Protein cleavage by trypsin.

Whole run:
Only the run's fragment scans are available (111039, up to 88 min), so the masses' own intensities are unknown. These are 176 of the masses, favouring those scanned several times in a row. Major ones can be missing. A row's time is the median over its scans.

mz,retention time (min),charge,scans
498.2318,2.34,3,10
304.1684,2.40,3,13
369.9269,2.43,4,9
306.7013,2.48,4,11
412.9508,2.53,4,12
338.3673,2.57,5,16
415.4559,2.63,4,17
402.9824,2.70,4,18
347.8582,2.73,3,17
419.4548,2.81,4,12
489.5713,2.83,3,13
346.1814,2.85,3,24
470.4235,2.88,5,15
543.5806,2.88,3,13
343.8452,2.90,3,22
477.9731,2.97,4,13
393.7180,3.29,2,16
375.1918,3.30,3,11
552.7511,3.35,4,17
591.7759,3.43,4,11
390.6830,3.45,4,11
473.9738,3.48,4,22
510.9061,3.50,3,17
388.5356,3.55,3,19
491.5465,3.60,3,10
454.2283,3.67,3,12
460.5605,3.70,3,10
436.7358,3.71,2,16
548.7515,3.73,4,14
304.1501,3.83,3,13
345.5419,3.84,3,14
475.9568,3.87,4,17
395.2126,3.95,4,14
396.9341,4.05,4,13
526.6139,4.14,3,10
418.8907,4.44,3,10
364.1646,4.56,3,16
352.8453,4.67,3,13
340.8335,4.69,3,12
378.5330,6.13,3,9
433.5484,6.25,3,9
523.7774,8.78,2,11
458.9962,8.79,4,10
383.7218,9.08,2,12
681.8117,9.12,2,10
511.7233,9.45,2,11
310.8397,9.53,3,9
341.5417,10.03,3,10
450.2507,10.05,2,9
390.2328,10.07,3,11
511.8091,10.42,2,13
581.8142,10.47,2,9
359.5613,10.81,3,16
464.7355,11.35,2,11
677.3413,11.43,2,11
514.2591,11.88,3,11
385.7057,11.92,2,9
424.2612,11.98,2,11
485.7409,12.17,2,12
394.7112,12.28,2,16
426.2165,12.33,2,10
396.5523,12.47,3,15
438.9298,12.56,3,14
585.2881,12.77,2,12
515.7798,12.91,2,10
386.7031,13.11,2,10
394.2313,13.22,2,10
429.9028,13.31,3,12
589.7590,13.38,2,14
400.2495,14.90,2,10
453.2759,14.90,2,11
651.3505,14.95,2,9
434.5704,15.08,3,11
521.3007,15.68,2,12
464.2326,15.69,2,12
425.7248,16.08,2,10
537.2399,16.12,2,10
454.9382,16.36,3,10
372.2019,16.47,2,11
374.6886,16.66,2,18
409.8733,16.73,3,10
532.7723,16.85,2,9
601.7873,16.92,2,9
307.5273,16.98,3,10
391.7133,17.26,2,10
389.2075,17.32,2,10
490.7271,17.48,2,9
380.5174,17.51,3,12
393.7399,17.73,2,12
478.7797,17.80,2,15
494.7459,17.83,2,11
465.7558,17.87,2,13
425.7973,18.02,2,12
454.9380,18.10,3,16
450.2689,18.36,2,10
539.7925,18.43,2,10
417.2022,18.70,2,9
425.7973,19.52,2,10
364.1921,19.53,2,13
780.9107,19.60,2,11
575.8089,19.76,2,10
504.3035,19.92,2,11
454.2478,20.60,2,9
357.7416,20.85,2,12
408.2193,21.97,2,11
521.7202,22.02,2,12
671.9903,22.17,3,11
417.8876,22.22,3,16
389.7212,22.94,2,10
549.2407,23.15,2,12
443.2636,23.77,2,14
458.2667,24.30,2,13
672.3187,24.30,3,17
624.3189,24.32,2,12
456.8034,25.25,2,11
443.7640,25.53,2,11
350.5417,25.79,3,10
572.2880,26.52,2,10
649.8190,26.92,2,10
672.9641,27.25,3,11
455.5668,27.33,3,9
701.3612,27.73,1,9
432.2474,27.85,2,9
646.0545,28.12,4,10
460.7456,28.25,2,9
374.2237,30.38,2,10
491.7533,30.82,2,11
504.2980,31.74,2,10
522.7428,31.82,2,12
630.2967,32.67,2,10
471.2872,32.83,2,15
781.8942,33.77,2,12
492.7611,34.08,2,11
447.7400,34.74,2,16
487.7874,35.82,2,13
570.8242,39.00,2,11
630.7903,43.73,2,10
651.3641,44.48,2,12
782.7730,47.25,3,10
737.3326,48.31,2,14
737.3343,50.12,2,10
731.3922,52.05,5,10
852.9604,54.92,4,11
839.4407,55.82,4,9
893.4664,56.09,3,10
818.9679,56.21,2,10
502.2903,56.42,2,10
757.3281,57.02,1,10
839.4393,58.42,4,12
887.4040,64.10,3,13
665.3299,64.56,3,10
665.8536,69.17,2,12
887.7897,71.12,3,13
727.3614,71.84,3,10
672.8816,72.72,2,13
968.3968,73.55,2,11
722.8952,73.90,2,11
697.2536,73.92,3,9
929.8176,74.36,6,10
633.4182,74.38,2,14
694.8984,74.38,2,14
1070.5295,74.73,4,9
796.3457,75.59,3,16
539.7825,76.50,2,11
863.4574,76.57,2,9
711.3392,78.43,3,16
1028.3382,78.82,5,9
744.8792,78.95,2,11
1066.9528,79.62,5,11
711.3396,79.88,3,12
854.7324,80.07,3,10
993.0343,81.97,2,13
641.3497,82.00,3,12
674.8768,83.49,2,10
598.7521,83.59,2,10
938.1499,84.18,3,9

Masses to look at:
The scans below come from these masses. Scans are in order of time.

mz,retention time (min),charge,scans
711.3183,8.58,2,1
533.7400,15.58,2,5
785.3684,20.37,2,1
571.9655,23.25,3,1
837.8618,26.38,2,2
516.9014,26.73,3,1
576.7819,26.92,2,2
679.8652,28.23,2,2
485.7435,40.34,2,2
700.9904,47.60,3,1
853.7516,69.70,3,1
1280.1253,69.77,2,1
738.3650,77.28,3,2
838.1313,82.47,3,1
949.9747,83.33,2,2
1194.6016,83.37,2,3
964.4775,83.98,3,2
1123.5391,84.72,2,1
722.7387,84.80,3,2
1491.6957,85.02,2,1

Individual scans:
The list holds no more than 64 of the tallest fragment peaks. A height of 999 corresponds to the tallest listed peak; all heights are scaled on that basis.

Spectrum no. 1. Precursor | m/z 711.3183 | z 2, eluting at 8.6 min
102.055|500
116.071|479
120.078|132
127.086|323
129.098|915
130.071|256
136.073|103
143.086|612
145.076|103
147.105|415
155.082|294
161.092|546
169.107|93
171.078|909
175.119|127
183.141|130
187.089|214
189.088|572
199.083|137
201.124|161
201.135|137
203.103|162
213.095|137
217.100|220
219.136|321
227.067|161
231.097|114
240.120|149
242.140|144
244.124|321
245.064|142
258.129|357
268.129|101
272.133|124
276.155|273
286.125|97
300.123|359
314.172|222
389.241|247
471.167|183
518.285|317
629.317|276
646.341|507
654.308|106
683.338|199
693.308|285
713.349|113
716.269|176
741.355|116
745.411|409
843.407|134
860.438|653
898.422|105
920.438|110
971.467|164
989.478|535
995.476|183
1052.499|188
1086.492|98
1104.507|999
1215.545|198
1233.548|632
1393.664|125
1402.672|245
Candidates, best first: {"STEDEDVQEIEK": "confident"}
Identified fragments:
m/z 1104.507: y9+
m/z 171.078: b2-H2O+
m/z 860.438: y7+
m/z 1233.548: y10+
m/z 189.088: b2+
m/z 161.092: a2+
m/z 989.478: y8+
m/z 646.341: y5+
m/z 102.055: imm E
m/z 745.411: y6+
m/z 300.123: b3-H2O+
m/z 518.285: y4+
m/z 629.317: y5-NH3+
m/z 276.155: y2+
m/z 389.241: y3+
m/z 1215.545: y10-H2O+
m/z 971.467: y8-H2O+
m/z 203.103: internal TE-CO
m/z 843.407: y7-NH3+
m/z 231.097: internal TE
m/z 1086.492: y9-H2O+

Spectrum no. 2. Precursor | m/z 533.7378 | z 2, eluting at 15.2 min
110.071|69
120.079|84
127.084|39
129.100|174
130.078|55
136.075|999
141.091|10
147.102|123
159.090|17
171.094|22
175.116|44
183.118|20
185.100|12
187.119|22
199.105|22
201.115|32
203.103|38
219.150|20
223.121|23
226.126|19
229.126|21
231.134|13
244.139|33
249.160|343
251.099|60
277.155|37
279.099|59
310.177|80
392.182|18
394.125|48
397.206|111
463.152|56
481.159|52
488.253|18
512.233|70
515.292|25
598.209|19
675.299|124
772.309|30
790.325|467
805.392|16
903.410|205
Candidates, best first: {"YLDYDSYK": "confident"}
Identified fragments:
m/z 136.075: imm Y
m/z 790.325: y6+
m/z 249.160: a2+
m/z 903.410: y7+
m/z 675.299: y5+
m/z 397.206: y3+
m/z 310.177: y2+
m/z 512.233: y4+
m/z 279.099: internal DY
m/z 481.159: internal DYDS
m/z 394.125: internal DYD
m/z 277.155: b2+
m/z 772.309: y6-H2O+
m/z 392.182: b3+

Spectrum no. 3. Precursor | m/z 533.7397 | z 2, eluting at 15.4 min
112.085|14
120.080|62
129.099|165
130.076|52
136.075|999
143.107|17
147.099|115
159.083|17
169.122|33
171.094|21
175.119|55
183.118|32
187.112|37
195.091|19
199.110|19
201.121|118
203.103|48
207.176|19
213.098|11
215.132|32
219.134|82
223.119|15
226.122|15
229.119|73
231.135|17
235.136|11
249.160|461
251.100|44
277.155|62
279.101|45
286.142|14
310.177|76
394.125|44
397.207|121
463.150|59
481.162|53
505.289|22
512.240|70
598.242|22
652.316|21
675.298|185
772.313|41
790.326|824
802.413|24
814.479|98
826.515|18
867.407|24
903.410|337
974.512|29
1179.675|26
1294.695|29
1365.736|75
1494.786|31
Same precursor as scan 2 and at about the same time. Shared peaks include scan 2's b2+, y2+, y3+, y4+, y5+, y6+ and y7+.
Candidates, best first: {"YLDYDSYK": "confident"}
Identified fragments:
m/z 136.075: imm Y
m/z 790.326: y6+
m/z 249.160: a2+
m/z 903.410: y7+
m/z 675.298: y5+
m/z 397.207: y3+
m/z 310.177: y2+
m/z 229.119: internal LD
m/z 512.240: y4+
m/z 277.155: b2+
m/z 394.125: internal DYD
m/z 772.313: y6-H2O+

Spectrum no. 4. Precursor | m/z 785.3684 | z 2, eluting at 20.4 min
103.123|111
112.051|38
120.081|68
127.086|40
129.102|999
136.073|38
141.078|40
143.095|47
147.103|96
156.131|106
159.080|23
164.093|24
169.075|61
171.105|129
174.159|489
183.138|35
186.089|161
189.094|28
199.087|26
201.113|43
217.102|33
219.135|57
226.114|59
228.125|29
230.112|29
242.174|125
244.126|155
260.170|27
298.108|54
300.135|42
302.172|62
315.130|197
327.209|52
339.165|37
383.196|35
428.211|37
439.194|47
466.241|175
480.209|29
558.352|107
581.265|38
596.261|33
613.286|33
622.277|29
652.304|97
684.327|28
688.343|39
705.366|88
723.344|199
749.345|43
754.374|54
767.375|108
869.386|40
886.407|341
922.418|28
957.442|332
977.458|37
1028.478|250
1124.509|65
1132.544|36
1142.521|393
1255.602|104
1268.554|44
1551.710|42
Candidates, best first: {"ANELNAAYAADGYAR": "confident"}
Identified fragments:
m/z 1142.521: y11+
m/z 886.407: y8+
m/z 957.442: y9+
m/z 1028.478: y10+
m/z 723.344: y7+
m/z 315.130: b3+
m/z 466.241: y4+
m/z 186.089: b2+
m/z 1255.602: y12+
m/z 652.304: y6+
m/z 1124.509: y11-H2O+
m/z 298.108: b3-NH3+
m/z 869.386: y8-NH3+
m/z 581.265: y5+
m/z 428.211: b4+
m/z 596.261: b6-NH3+
m/z 613.286: b6+
m/z 684.327: b7+

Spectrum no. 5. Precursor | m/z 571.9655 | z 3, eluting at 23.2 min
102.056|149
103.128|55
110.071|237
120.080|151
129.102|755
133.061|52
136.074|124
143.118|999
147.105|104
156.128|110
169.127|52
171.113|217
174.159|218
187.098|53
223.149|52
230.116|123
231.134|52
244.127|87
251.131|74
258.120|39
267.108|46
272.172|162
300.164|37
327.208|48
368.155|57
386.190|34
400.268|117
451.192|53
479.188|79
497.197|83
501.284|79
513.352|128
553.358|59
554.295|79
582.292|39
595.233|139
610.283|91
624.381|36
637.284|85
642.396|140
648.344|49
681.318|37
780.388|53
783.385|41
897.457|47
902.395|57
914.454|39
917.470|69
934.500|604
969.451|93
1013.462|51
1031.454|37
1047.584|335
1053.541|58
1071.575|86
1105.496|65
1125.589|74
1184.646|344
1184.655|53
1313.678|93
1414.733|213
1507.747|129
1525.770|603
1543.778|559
Candidates, best first: {"GIETEHLYEEIKPR": "confident"}
Identified fragments:
m/z 143.118: a2+
m/z 934.500: y7+
m/z 1525.770: y12-H2O+
m/z 1543.778: y12+
m/z 1184.646: y9+
m/z 1047.584: y8+
m/z 110.071: imm H
m/z 171.113: b2+
m/z 1414.733: y11+
m/z 272.172: y2+
m/z 102.056: imm E
m/z 642.396: y5+
m/z 513.352: y4+
m/z 136.074: imm Y
m/z 400.268: y3+
m/z 1313.678: y10+
m/z 497.197: internal ETEH
m/z 917.470: y7-NH3+
m/z 368.155: internal TEH
m/z 780.388: b7+
m/z 648.344: y10-H2O++
m/z 267.108: internal EH
m/z 624.381: y5-H2O+

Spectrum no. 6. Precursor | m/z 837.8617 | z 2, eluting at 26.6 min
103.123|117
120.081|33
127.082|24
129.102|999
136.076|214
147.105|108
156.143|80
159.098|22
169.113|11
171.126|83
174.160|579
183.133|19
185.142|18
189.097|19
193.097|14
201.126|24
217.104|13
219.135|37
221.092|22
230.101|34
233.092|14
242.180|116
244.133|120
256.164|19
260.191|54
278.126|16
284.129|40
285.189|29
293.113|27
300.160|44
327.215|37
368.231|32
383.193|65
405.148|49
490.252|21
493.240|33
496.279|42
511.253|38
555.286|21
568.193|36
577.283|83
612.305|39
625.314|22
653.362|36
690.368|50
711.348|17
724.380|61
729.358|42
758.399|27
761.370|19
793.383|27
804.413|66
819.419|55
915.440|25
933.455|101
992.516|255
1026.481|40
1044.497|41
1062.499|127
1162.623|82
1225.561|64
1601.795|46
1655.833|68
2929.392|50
Candidates, best first: {"YGDNYEENLSDDIK": "confident"}
Identified fragments:
m/z 129.102: y1-H2O+
m/z 136.076: imm Y
m/z 1062.499: y9+
m/z 933.455: y8+
m/z 577.283: y5+
m/z 804.413: y7+
m/z 1225.561: y10+
m/z 690.368: y6+
m/z 1044.497: y9-H2O+
m/z 915.440: y8-H2O+
m/z 221.092: b2+
m/z 490.252: y4+
m/z 193.097: a2+

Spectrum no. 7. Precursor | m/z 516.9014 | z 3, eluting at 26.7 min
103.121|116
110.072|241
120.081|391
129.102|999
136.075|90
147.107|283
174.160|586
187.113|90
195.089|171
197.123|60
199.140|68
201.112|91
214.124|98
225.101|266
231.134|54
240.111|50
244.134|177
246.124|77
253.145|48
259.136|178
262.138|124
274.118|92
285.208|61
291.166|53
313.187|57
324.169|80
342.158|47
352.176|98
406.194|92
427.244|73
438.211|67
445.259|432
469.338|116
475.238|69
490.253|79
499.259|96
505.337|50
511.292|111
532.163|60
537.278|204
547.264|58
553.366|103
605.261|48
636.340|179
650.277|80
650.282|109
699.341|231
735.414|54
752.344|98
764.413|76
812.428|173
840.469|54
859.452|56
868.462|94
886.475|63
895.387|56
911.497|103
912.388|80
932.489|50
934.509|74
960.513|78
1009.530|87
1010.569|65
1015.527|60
Candidates, best first: {"GHFHGNFDFDLDK": "confident"}
Identified fragments:
m/z 129.102: y1-H2O+
m/z 120.081: imm F
m/z 110.072: imm H
m/z 244.134: y2-H2O+
m/z 195.089: b2+
m/z 262.138: y2+
m/z 752.344: y6+
m/z 650.277: b6+
m/z 912.388: b8+
m/z 490.253: y4+
m/z 240.111: b4++
m/z 342.158: b3+
Probable co-eluting peptide: SHVNVVVIGHVDSGK, charge 3, m/z 516.29; its peaks: b2+ 225.101, y3+ 291.166, b3+ 324.169, y4+ 406.194, b4+ 438.211, b5+ 537.278, y7+ 699.341, b7+ 735.414, y8+ 812.428, y9+ 911.497, y10+ 1010.569

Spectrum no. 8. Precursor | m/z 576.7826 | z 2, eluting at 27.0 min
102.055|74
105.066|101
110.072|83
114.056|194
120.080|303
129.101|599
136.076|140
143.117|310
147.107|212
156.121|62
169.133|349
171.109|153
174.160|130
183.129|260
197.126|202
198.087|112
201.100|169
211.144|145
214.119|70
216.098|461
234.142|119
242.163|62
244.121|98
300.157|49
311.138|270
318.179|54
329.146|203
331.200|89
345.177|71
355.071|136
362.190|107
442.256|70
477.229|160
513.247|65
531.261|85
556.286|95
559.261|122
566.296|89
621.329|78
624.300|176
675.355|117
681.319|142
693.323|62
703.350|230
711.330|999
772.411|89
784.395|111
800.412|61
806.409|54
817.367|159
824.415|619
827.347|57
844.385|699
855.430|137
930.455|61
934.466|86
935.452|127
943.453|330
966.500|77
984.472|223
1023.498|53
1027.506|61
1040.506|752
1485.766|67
Candidates, best first: {"[Acetyl]-ASQISFDQSK": "confident"}
Identified fragments:
m/z 711.330: y6+
m/z 824.415: y7+
m/z 129.101: y1-H2O+
m/z 120.080: imm F
m/z 311.138: b3-H2O+
m/z 329.146: b3+
m/z 114.056: b1+
m/z 624.300: y5+
m/z 477.229: y4+
m/z 935.452: y8-NH3+
m/z 234.142: y2+
m/z 934.466: y8-H2O+
m/z 345.177: y3-NH3+
m/z 693.323: y6-H2O+
m/z 806.409: y7-H2O+

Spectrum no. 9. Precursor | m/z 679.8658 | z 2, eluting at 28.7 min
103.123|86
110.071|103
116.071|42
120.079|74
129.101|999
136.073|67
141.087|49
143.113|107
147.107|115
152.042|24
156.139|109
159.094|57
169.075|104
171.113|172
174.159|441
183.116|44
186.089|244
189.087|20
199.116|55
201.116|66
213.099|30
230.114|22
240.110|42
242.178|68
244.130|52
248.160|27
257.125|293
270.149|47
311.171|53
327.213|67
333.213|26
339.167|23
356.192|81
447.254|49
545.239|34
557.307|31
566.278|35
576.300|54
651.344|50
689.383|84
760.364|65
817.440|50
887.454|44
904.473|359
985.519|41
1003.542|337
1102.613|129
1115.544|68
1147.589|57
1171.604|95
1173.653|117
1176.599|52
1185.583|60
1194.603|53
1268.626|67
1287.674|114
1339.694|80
Candidates, best first: {"GQAVVSQLENSVK": "confident"}
Identified fragments:
m/z 129.101: y1-H2O+
m/z 904.473: y8+
m/z 1003.542: y9+
m/z 257.125: b3+
m/z 186.089: b2+
m/z 1102.613: y10+
m/z 1173.653: y11+
m/z 689.383: y6+
m/z 356.192: b4+
m/z 576.300: y5+
m/z 1194.603: b12-H2O+
m/z 817.440: y7+
m/z 447.254: y4+
m/z 887.454: y8-NH3+
m/z 985.519: y9-H2O+
m/z 333.213: y3+
m/z 339.167: b4-NH3+

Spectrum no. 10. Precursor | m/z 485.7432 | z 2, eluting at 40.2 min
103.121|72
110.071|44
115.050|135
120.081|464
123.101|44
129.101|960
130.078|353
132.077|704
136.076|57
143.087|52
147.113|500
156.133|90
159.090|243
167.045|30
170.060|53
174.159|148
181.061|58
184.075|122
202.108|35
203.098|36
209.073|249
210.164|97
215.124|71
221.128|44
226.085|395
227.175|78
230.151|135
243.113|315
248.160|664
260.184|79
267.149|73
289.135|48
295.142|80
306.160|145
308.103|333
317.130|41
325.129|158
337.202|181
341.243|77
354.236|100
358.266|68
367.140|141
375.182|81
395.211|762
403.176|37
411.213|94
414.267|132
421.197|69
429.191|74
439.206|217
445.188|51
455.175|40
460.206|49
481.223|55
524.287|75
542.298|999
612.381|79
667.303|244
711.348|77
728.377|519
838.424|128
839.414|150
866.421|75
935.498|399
Candidates, best first: {"NQWFFTK": "probable"}
Identified fragments:
m/z 542.298: y4+
m/z 129.101: y1-H2O+
m/z 248.160: y2+
m/z 728.377: y5+
m/z 147.113: y1+
m/z 120.081: imm F
m/z 226.085: b2-NH3+
m/z 159.090: imm W
m/z 839.414: y6-NH3+
m/z 230.151: y2-H2O+
m/z 838.424: y6-H2O+
m/z 711.348: y5-NH3+
m/z 524.287: y4-H2O+
m/z 429.191: b3+
m/z 481.223: internal WFF

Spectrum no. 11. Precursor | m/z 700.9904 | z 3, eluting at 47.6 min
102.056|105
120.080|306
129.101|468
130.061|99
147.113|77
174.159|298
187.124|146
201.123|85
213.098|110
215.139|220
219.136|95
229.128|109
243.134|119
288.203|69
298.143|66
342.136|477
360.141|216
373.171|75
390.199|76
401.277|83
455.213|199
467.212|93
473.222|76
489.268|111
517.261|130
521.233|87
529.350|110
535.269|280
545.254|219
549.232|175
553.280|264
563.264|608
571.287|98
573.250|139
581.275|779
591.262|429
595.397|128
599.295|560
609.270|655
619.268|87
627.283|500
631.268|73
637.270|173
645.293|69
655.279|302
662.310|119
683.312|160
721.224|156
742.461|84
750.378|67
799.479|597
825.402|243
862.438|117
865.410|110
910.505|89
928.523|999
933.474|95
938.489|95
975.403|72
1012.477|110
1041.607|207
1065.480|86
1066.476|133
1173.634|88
Candidates, best first: {"LESEDHYTIFDNFVQDK isolated at M+1": "probable"}
Identified fragments:
m/z 129.101: y1-H2O+
m/z 120.080: imm F
m/z 215.139: a2+
m/z 243.134: b2+
m/z 489.268: y4+
m/z 865.410: y7+
m/z 1012.477: y8+
m/z 102.056: imm E
m/z 147.113: y1+
m/z 390.199: y3+
m/z 373.171: y3-NH3+
m/z 975.403: b8+
m/z 750.378: y6+

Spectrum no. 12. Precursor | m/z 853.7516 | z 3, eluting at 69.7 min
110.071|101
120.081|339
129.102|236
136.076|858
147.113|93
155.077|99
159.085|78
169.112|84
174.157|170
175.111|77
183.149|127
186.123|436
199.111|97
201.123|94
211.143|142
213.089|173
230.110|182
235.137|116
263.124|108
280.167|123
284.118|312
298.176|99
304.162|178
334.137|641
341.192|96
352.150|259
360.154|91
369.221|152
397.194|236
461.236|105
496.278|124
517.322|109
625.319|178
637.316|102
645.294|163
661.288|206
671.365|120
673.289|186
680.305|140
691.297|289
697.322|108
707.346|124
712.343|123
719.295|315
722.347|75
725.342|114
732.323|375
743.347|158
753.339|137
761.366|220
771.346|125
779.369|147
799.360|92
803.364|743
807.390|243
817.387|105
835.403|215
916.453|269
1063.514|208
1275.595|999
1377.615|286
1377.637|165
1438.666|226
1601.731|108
Candidates, best first: {"STYVPLPSIYYPDFIAANQDER": "probable"}
Identified fragments:
m/z 1275.595: y11+
m/z 136.076: imm Y
m/z 803.364: y7+
m/z 334.137: b3-H2O+
m/z 732.323: y6+
m/z 120.081: imm F
m/z 916.453: y8+
m/z 352.150: b3+
m/z 1438.666: y12+
m/z 1063.514: y9+
m/z 661.288: y5+
m/z 304.162: y2+
m/z 211.143: internal PL
m/z 183.149: internal PL-CO
m/z 280.167: internal LPS-H2O
m/z 1601.731: y13+
m/z 461.236: internal TYVP
m/z 298.176: internal LPS
m/z 201.123: internal SI
m/z 360.154: internal PDF

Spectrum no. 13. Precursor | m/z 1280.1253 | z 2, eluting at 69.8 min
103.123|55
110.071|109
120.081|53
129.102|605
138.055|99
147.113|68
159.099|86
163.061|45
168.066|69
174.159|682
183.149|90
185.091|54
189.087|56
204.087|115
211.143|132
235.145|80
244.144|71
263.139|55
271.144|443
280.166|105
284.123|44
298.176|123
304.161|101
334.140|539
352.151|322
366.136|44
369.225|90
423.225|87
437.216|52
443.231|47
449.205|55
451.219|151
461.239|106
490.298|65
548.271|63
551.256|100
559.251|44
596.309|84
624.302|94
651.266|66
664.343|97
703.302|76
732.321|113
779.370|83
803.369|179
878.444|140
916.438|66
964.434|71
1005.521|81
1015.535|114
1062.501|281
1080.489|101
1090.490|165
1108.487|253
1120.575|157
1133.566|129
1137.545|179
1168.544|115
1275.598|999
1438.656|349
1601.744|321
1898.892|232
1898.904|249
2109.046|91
Same neutral mass as scan 12, in a different charge state and at about the same time. Shared peaks include scan 12's b3+, y2+, y6+, y7+, y8+, y11+, y12+ and y13+.
Candidates, best first: {"STYVPLPSIYYPDFIAANQDER": "confident"}
Identified fragments:
m/z 1275.598: y11+
m/z 334.140: b3-H2O+
m/z 1438.656: y12+
m/z 352.151: b3+
m/z 1601.744: y13+
m/z 1898.892: y16+
m/z 803.369: y7+
m/z 451.219: b4+
m/z 298.176: internal LPS
m/z 732.321: y6+
m/z 461.239: internal TYVP
m/z 280.166: internal LPS-H2O
m/z 304.161: y2+
m/z 624.302: internal PSIYY
m/z 2109.046: y18+
m/z 423.225: a4+
m/z 916.438: y8+
m/z 548.271: b5+
m/z 189.087: b2+
m/z 120.081: imm F

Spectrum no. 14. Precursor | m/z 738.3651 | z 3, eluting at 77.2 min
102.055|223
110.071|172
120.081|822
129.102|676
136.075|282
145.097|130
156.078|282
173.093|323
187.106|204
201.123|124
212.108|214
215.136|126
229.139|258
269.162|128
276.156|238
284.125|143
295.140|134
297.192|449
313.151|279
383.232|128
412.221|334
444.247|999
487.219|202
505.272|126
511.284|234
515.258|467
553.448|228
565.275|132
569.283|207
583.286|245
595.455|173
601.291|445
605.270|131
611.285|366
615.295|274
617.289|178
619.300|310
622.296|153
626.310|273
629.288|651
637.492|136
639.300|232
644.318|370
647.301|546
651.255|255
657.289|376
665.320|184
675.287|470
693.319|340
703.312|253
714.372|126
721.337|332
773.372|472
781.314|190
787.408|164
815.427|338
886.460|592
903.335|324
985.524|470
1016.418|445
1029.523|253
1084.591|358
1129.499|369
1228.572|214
Candidates, best first: {"DGENVDASDLLVVLEEAPAKE": "probable"}
Identified fragments:
m/z 444.247: y4+
m/z 886.460: y8+
m/z 773.372: y7+
m/z 985.524: y9+
m/z 297.192: internal PAK
m/z 1016.418: b10+
m/z 1129.499: b11+
m/z 1084.591: y10+
m/z 903.335: b9+
m/z 626.310: y6-H2O+
m/z 276.156: y2+
m/z 102.055: imm E
m/z 1228.572: b12+

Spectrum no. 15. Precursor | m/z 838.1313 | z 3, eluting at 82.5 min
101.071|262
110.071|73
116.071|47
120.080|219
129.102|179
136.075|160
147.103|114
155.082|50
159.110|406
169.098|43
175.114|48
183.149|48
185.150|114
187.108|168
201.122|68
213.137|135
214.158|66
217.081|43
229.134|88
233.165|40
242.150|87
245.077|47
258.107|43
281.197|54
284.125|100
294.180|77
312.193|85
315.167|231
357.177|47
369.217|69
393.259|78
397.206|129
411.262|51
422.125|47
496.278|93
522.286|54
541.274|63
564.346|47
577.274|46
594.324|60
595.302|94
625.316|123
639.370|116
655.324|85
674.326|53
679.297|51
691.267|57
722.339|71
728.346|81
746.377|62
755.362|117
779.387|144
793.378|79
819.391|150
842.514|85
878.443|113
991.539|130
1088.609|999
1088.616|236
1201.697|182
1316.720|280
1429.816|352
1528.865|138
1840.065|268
Candidates, best first: {"SVQLDEPTLVLDLPAEVQAAFKK isolated at M+1": "probable"}
Identified fragments:
m/z 1088.609: y10+
m/z 159.110: a2+
m/z 1429.816: y13+
m/z 1316.720: y12+
m/z 1840.065: y17+
m/z 101.071: imm Q
m/z 315.167: b3+
m/z 120.080: imm F
m/z 1201.697: y11+
m/z 129.102: y1-H2O+
m/z 187.108: b2+
m/z 1528.865: y14+
m/z 991.539: y9+
m/z 397.206: internal DLPA
m/z 639.370: internal PTLVLD
m/z 496.278: y9++
m/z 242.150: internal QL
m/z 312.193: internal PTL
m/z 294.180: internal PTL-H2O
m/z 411.262: internal PTLV
m/z 564.346: y5+
m/z 357.177: internal QLD
m/z 245.077: internal DE
m/z 217.081: internal DE-CO
m/z 169.098: b2-H2O+

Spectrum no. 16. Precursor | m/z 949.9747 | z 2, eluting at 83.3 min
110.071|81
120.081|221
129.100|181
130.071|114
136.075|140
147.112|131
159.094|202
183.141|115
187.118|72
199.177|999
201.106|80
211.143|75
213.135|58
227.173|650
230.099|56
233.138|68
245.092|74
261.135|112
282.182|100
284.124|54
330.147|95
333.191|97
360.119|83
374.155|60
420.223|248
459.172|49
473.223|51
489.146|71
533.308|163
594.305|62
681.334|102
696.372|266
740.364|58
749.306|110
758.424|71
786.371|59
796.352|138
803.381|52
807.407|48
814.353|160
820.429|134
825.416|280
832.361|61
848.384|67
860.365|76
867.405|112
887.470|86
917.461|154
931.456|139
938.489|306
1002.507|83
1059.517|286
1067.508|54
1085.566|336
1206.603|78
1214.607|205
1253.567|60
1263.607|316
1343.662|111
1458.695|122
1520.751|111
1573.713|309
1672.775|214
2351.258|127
Candidates, best first: {"LIVDDEEFLEYLSWK": "confident"}
Identified fragments:
m/z 199.177: a2+
m/z 227.173: b2+
m/z 1085.566: y8+
m/z 1573.713: y12+
m/z 938.489: y7+
m/z 825.416: y6+
m/z 696.372: y5+
m/z 420.223: y3+
m/z 120.081: imm F
m/z 1672.775: y13+
m/z 1214.607: y9+
m/z 159.094: imm W
m/z 533.308: y4+
m/z 136.075: imm Y
m/z 147.112: y1+
m/z 1458.695: y11+
m/z 1343.662: y10+
m/z 333.191: y2+
m/z 489.146: internal DDEE
m/z 459.172: internal VDDE
m/z 807.407: y6-H2O+
Probable co-eluting peptide: YPIVSIEDPFAEDDWEAWSHFYK, charge 3, m/z 948.77; its peaks: y4+ 594.305, y5+ 681.334, b8+ 917.461, y9+ 1253.567

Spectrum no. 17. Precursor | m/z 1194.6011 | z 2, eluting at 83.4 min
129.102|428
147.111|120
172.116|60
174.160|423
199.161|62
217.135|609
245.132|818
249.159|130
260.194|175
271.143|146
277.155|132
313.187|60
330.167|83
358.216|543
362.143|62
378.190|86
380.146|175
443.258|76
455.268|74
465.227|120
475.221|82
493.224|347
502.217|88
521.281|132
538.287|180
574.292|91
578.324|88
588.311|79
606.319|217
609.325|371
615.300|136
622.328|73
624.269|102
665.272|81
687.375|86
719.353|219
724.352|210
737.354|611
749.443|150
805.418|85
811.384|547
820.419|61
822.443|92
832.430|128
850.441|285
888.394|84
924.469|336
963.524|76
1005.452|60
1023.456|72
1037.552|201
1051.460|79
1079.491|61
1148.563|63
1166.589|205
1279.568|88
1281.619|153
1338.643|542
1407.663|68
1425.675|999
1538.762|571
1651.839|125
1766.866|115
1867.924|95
Candidates, best first: {"MIIYTDIISGDELLSDAYDLK": "confident"}
Identified fragments:
m/z 1425.675: y13+
m/z 245.132: b2+
m/z 737.354: b6+
m/z 217.135: a2+
m/z 1538.762: y14+
m/z 811.384: y7+
m/z 358.216: b3+
m/z 1338.643: y12+
m/z 129.102: y1-H2O+
m/z 609.325: y5+
m/z 924.469: y8+
m/z 850.441: b7+
m/z 724.352: y6+
m/z 1166.589: y10+
m/z 1037.552: y9+
m/z 538.287: y4+
m/z 260.194: y2+
m/z 380.146: internal YTD
m/z 1281.619: y11+
m/z 277.155: internal IY
m/z 521.281: b4+
m/z 249.159: internal IY-CO
m/z 832.430: b7-H2O+
m/z 1651.839: y15+
m/z 147.111: y1+
m/z 1766.866: y16+
m/z 1867.924: y17+
m/z 822.443: a7+
m/z 330.167: internal TDI
m/z 963.524: b8+
m/z 622.328: b5+
m/z 1407.663: y13-H2O+

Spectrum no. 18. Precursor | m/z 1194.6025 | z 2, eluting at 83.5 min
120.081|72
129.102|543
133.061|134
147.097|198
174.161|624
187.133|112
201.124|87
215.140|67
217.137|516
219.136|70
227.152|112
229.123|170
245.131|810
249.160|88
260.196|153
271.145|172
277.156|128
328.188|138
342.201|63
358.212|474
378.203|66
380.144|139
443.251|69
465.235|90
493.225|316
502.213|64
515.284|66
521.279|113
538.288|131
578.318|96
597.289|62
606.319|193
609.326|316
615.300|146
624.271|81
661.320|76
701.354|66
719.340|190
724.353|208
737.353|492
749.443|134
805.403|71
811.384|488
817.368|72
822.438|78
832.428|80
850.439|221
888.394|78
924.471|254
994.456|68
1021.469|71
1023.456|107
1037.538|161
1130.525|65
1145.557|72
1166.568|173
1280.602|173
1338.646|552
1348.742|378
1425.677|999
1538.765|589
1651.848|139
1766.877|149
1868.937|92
The same precursor as scan 17 and at about the same time. Shared peaks include that scan's y6+, y7+, y8+, y12+, y13+, y14+, y15+ and y16+.
Candidates, best first: {"MIIYTDIISGDELLSDAYDLK": "confident"}
Identified fragments:
m/z 1425.677: y13+
m/z 245.131: b2+
m/z 1538.765: y14+
m/z 1338.646: y12+
m/z 129.102: y1-H2O+
m/z 217.137: a2+
m/z 737.353: b6+
m/z 811.384: y7+
m/z 358.212: b3+
m/z 609.326: y5+
m/z 924.471: y8+
m/z 850.439: b7+
m/z 724.353: y6+
m/z 719.340: b6-H2O+
m/z 260.196: y2+
m/z 1766.877: y16+
m/z 380.144: internal YTD
m/z 1651.848: y15+
m/z 538.288: y4+
m/z 277.156: internal IY
m/z 521.279: b4+
m/z 249.160: internal IY-CO
m/z 201.124: internal IS
m/z 832.428: b7-H2O+
m/z 822.438: a7+
m/z 661.320: y12-NH3++
m/z 443.251: internal TDII
m/z 378.203: internal IYT
m/z 342.201: internal DII

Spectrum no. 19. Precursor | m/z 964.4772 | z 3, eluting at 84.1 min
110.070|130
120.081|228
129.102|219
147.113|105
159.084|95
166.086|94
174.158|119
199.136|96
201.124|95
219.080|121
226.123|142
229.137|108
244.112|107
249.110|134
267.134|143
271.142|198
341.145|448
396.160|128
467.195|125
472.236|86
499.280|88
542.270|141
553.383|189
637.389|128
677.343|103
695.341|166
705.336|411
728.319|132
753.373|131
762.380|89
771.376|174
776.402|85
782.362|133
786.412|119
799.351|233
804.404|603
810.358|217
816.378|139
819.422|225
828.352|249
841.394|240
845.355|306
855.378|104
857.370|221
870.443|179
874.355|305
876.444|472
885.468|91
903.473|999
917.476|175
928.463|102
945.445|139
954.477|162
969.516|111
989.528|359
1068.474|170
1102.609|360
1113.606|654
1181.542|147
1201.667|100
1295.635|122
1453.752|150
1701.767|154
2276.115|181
Candidates, best first: {"VSFAHYVVPLPQDPSAVDEELLAM[Oxidation]TF": "probable"}
Identified fragments:
m/z 903.473: b8+
m/z 1113.606: b10+
m/z 804.404: b7+
m/z 341.145: internal PQD
m/z 705.336: b6+
m/z 120.081: imm F
m/z 819.422: b15++
m/z 2276.115: b21-H2O+
m/z 1453.752: b13+
m/z 267.134: y2+
m/z 542.270: b5+
m/z 110.070: imm H
m/z 396.160: y3-H2O+
m/z 467.195: y4-H2O+
m/z 677.343: a6+
m/z 166.086: y1+
m/z 885.468: b8-H2O+

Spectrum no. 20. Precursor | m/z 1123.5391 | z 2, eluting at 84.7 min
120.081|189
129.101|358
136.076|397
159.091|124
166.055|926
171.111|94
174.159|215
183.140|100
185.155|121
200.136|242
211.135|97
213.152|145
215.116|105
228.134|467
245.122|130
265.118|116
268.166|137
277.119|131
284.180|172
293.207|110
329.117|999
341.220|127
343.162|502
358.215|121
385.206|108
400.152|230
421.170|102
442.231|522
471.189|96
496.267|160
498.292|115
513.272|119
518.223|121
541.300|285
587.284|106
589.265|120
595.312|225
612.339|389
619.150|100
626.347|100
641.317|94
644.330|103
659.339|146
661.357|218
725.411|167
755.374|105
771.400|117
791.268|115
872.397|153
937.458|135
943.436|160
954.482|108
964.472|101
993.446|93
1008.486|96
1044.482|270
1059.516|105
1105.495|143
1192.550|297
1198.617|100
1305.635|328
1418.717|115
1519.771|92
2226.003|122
Candidates, best first: {"NIDVVAINDPFISVDYAAYM[Oxidation]": "confident"}
Identified fragments:
m/z 329.117: y2+
m/z 166.055: y1+
m/z 442.231: b4+
m/z 343.162: b3+
m/z 228.134: b2+
m/z 136.076: imm Y
m/z 612.339: b6+
m/z 541.300: b5+
m/z 200.136: a2+
m/z 400.152: y3+
m/z 595.312: b6-NH3+
m/z 120.081: imm F
m/z 725.411: b7+
m/z 659.339: internal PFISVD
m/z 937.458: b9-NH3+
m/z 358.215: internal PFI
m/z 265.118: y2-CH4SO+
m/z 954.482: b9+
m/z 385.206: internal DVVA
m/z 421.170: internal DYAA
m/z 1198.617: b11+
m/z 471.189: y4+

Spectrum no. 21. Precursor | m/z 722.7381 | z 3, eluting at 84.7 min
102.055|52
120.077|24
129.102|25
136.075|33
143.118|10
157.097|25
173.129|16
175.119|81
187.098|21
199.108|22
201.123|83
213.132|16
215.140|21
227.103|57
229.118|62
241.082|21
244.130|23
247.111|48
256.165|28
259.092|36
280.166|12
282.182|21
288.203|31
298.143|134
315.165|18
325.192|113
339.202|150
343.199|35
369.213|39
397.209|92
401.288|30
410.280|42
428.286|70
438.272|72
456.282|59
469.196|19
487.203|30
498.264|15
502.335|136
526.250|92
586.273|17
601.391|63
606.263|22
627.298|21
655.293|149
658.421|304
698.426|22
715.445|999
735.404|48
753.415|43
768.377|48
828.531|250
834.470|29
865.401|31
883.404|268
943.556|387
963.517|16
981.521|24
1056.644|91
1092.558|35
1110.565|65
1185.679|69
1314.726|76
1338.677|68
Candidates, best first: {"VGVSIPEAVEEIDIGGVTLLR": "confident"}
Identified fragments:
m/z 715.445: y7+
m/z 943.556: y9+
m/z 658.421: y6+
m/z 828.531: y8+
m/z 655.293: internal PEAVEE
m/z 502.335: y4+
m/z 526.250: internal PEAVE
m/z 397.209: internal PEAV
m/z 1056.644: y10+
m/z 201.123: internal SI
m/z 175.119: y1+
m/z 1314.726: y12+
m/z 438.272: b5-H2O+
m/z 428.286: a5+
m/z 1185.679: y11+
m/z 1338.677: b13+
m/z 1110.565: b11+
m/z 229.118: internal VE
m/z 456.282: b5+
m/z 227.103: internal PE
m/z 102.055: imm E
m/z 735.404: b8-H2O+
m/z 753.415: b8+
m/z 259.092: internal EE
m/z 343.199: b4+
m/z 1092.558: b11-H2O+
m/z 288.203: y2+
m/z 401.288: y3+
m/z 487.203: internal EEID
m/z 834.470: b9-H2O+
m/z 256.165: b3+
m/z 129.102: a2+
m/z 157.097: b2+
m/z 981.521: b10+
m/z 244.130: internal GVS
m/z 698.426: y7-NH3+
m/z 199.108: internal PE-CO
m/z 241.082: internal EE-H2O
m/z 215.140: internal TL
m/z 315.165: internal GGVT
m/z 963.517: b10-H2O+
m/z 173.129: internal SI-CO

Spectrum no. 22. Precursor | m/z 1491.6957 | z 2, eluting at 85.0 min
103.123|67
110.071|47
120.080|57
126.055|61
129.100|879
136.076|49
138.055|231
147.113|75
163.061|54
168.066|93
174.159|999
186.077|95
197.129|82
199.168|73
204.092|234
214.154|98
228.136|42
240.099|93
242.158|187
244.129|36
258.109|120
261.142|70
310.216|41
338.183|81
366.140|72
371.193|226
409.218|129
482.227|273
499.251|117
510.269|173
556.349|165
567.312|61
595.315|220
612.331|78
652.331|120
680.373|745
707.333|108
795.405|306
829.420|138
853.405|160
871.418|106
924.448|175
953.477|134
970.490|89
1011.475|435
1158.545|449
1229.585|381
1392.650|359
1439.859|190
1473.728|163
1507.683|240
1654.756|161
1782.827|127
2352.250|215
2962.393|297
Candidates, best first: {"QLEQLGSDVLDQFDYAFSEN[Deamidated]GLTAYR isolated at M+2": "probable"}
Identified fragments:
m/z 680.373: y6+
m/z 1158.545: y10+
m/z 1011.475: y9+
m/z 1229.585: y11+
m/z 1392.650: y12+
m/z 795.405: y7+
m/z 482.227: b4-NH3+
m/z 1507.683: y13+
m/z 371.193: b3+
m/z 595.315: b5-NH3+
m/z 924.448: y8+
m/z 510.269: y4+
m/z 1473.728: b13+
m/z 1654.756: y14+
m/z 853.405: b8-H2O+
m/z 409.218: y3+
m/z 1782.827: y15+
m/z 258.109: internal EQ
m/z 652.331: b6-NH3+
m/z 499.251: b4+
m/z 871.418: b8+
m/z 214.154: a2+
m/z 240.099: internal EQ-H2O
m/z 970.490: b9+
m/z 338.183: y2+
m/z 612.331: b5+
m/z 120.080: imm F
m/z 136.076: imm Y

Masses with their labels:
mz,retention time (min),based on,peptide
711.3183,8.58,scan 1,STEDEDVQEIEK
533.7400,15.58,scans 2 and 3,YLDYDSYK
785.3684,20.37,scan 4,ANELNAAYAADGYAR
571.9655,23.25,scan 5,GIETEHLYEEIKPR
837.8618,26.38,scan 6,YGDNYEENLSDDIK
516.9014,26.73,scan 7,GHFHGNFDFDLDK
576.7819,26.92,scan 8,[Acetyl]-ASQISFDQSK
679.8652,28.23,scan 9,GQAVVSQLENSVK
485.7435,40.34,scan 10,NQWFFTK
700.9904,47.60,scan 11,LESEDHYTIFDNFVQDK isolated at M+1
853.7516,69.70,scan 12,STYVPLPSIYYPDFIAANQDER
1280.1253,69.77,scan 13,STYVPLPSIYYPDFIAANQDER
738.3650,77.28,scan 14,DGENVDASDLLVVLEEAPAKE
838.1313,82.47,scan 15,SVQLDEPTLVLDLPAEVQAAFKK isolated at M+1
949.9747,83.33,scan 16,LIVDDEEFLEYLSWK
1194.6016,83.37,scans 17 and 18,MIIYTDIISGDELLSDAYDLK
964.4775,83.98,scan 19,VSFAHYVVPLPQDPSAVDEELLAM[Oxidation]TF
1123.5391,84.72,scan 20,NIDVVAINDPFISVDYAAYM[Oxidation]
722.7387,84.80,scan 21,VGVSIPEAVEEIDIGGVTLLR
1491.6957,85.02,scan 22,QLEQLGSDVLDQFDYAFSEN[Deamidated]GLTAYR isolated at M+2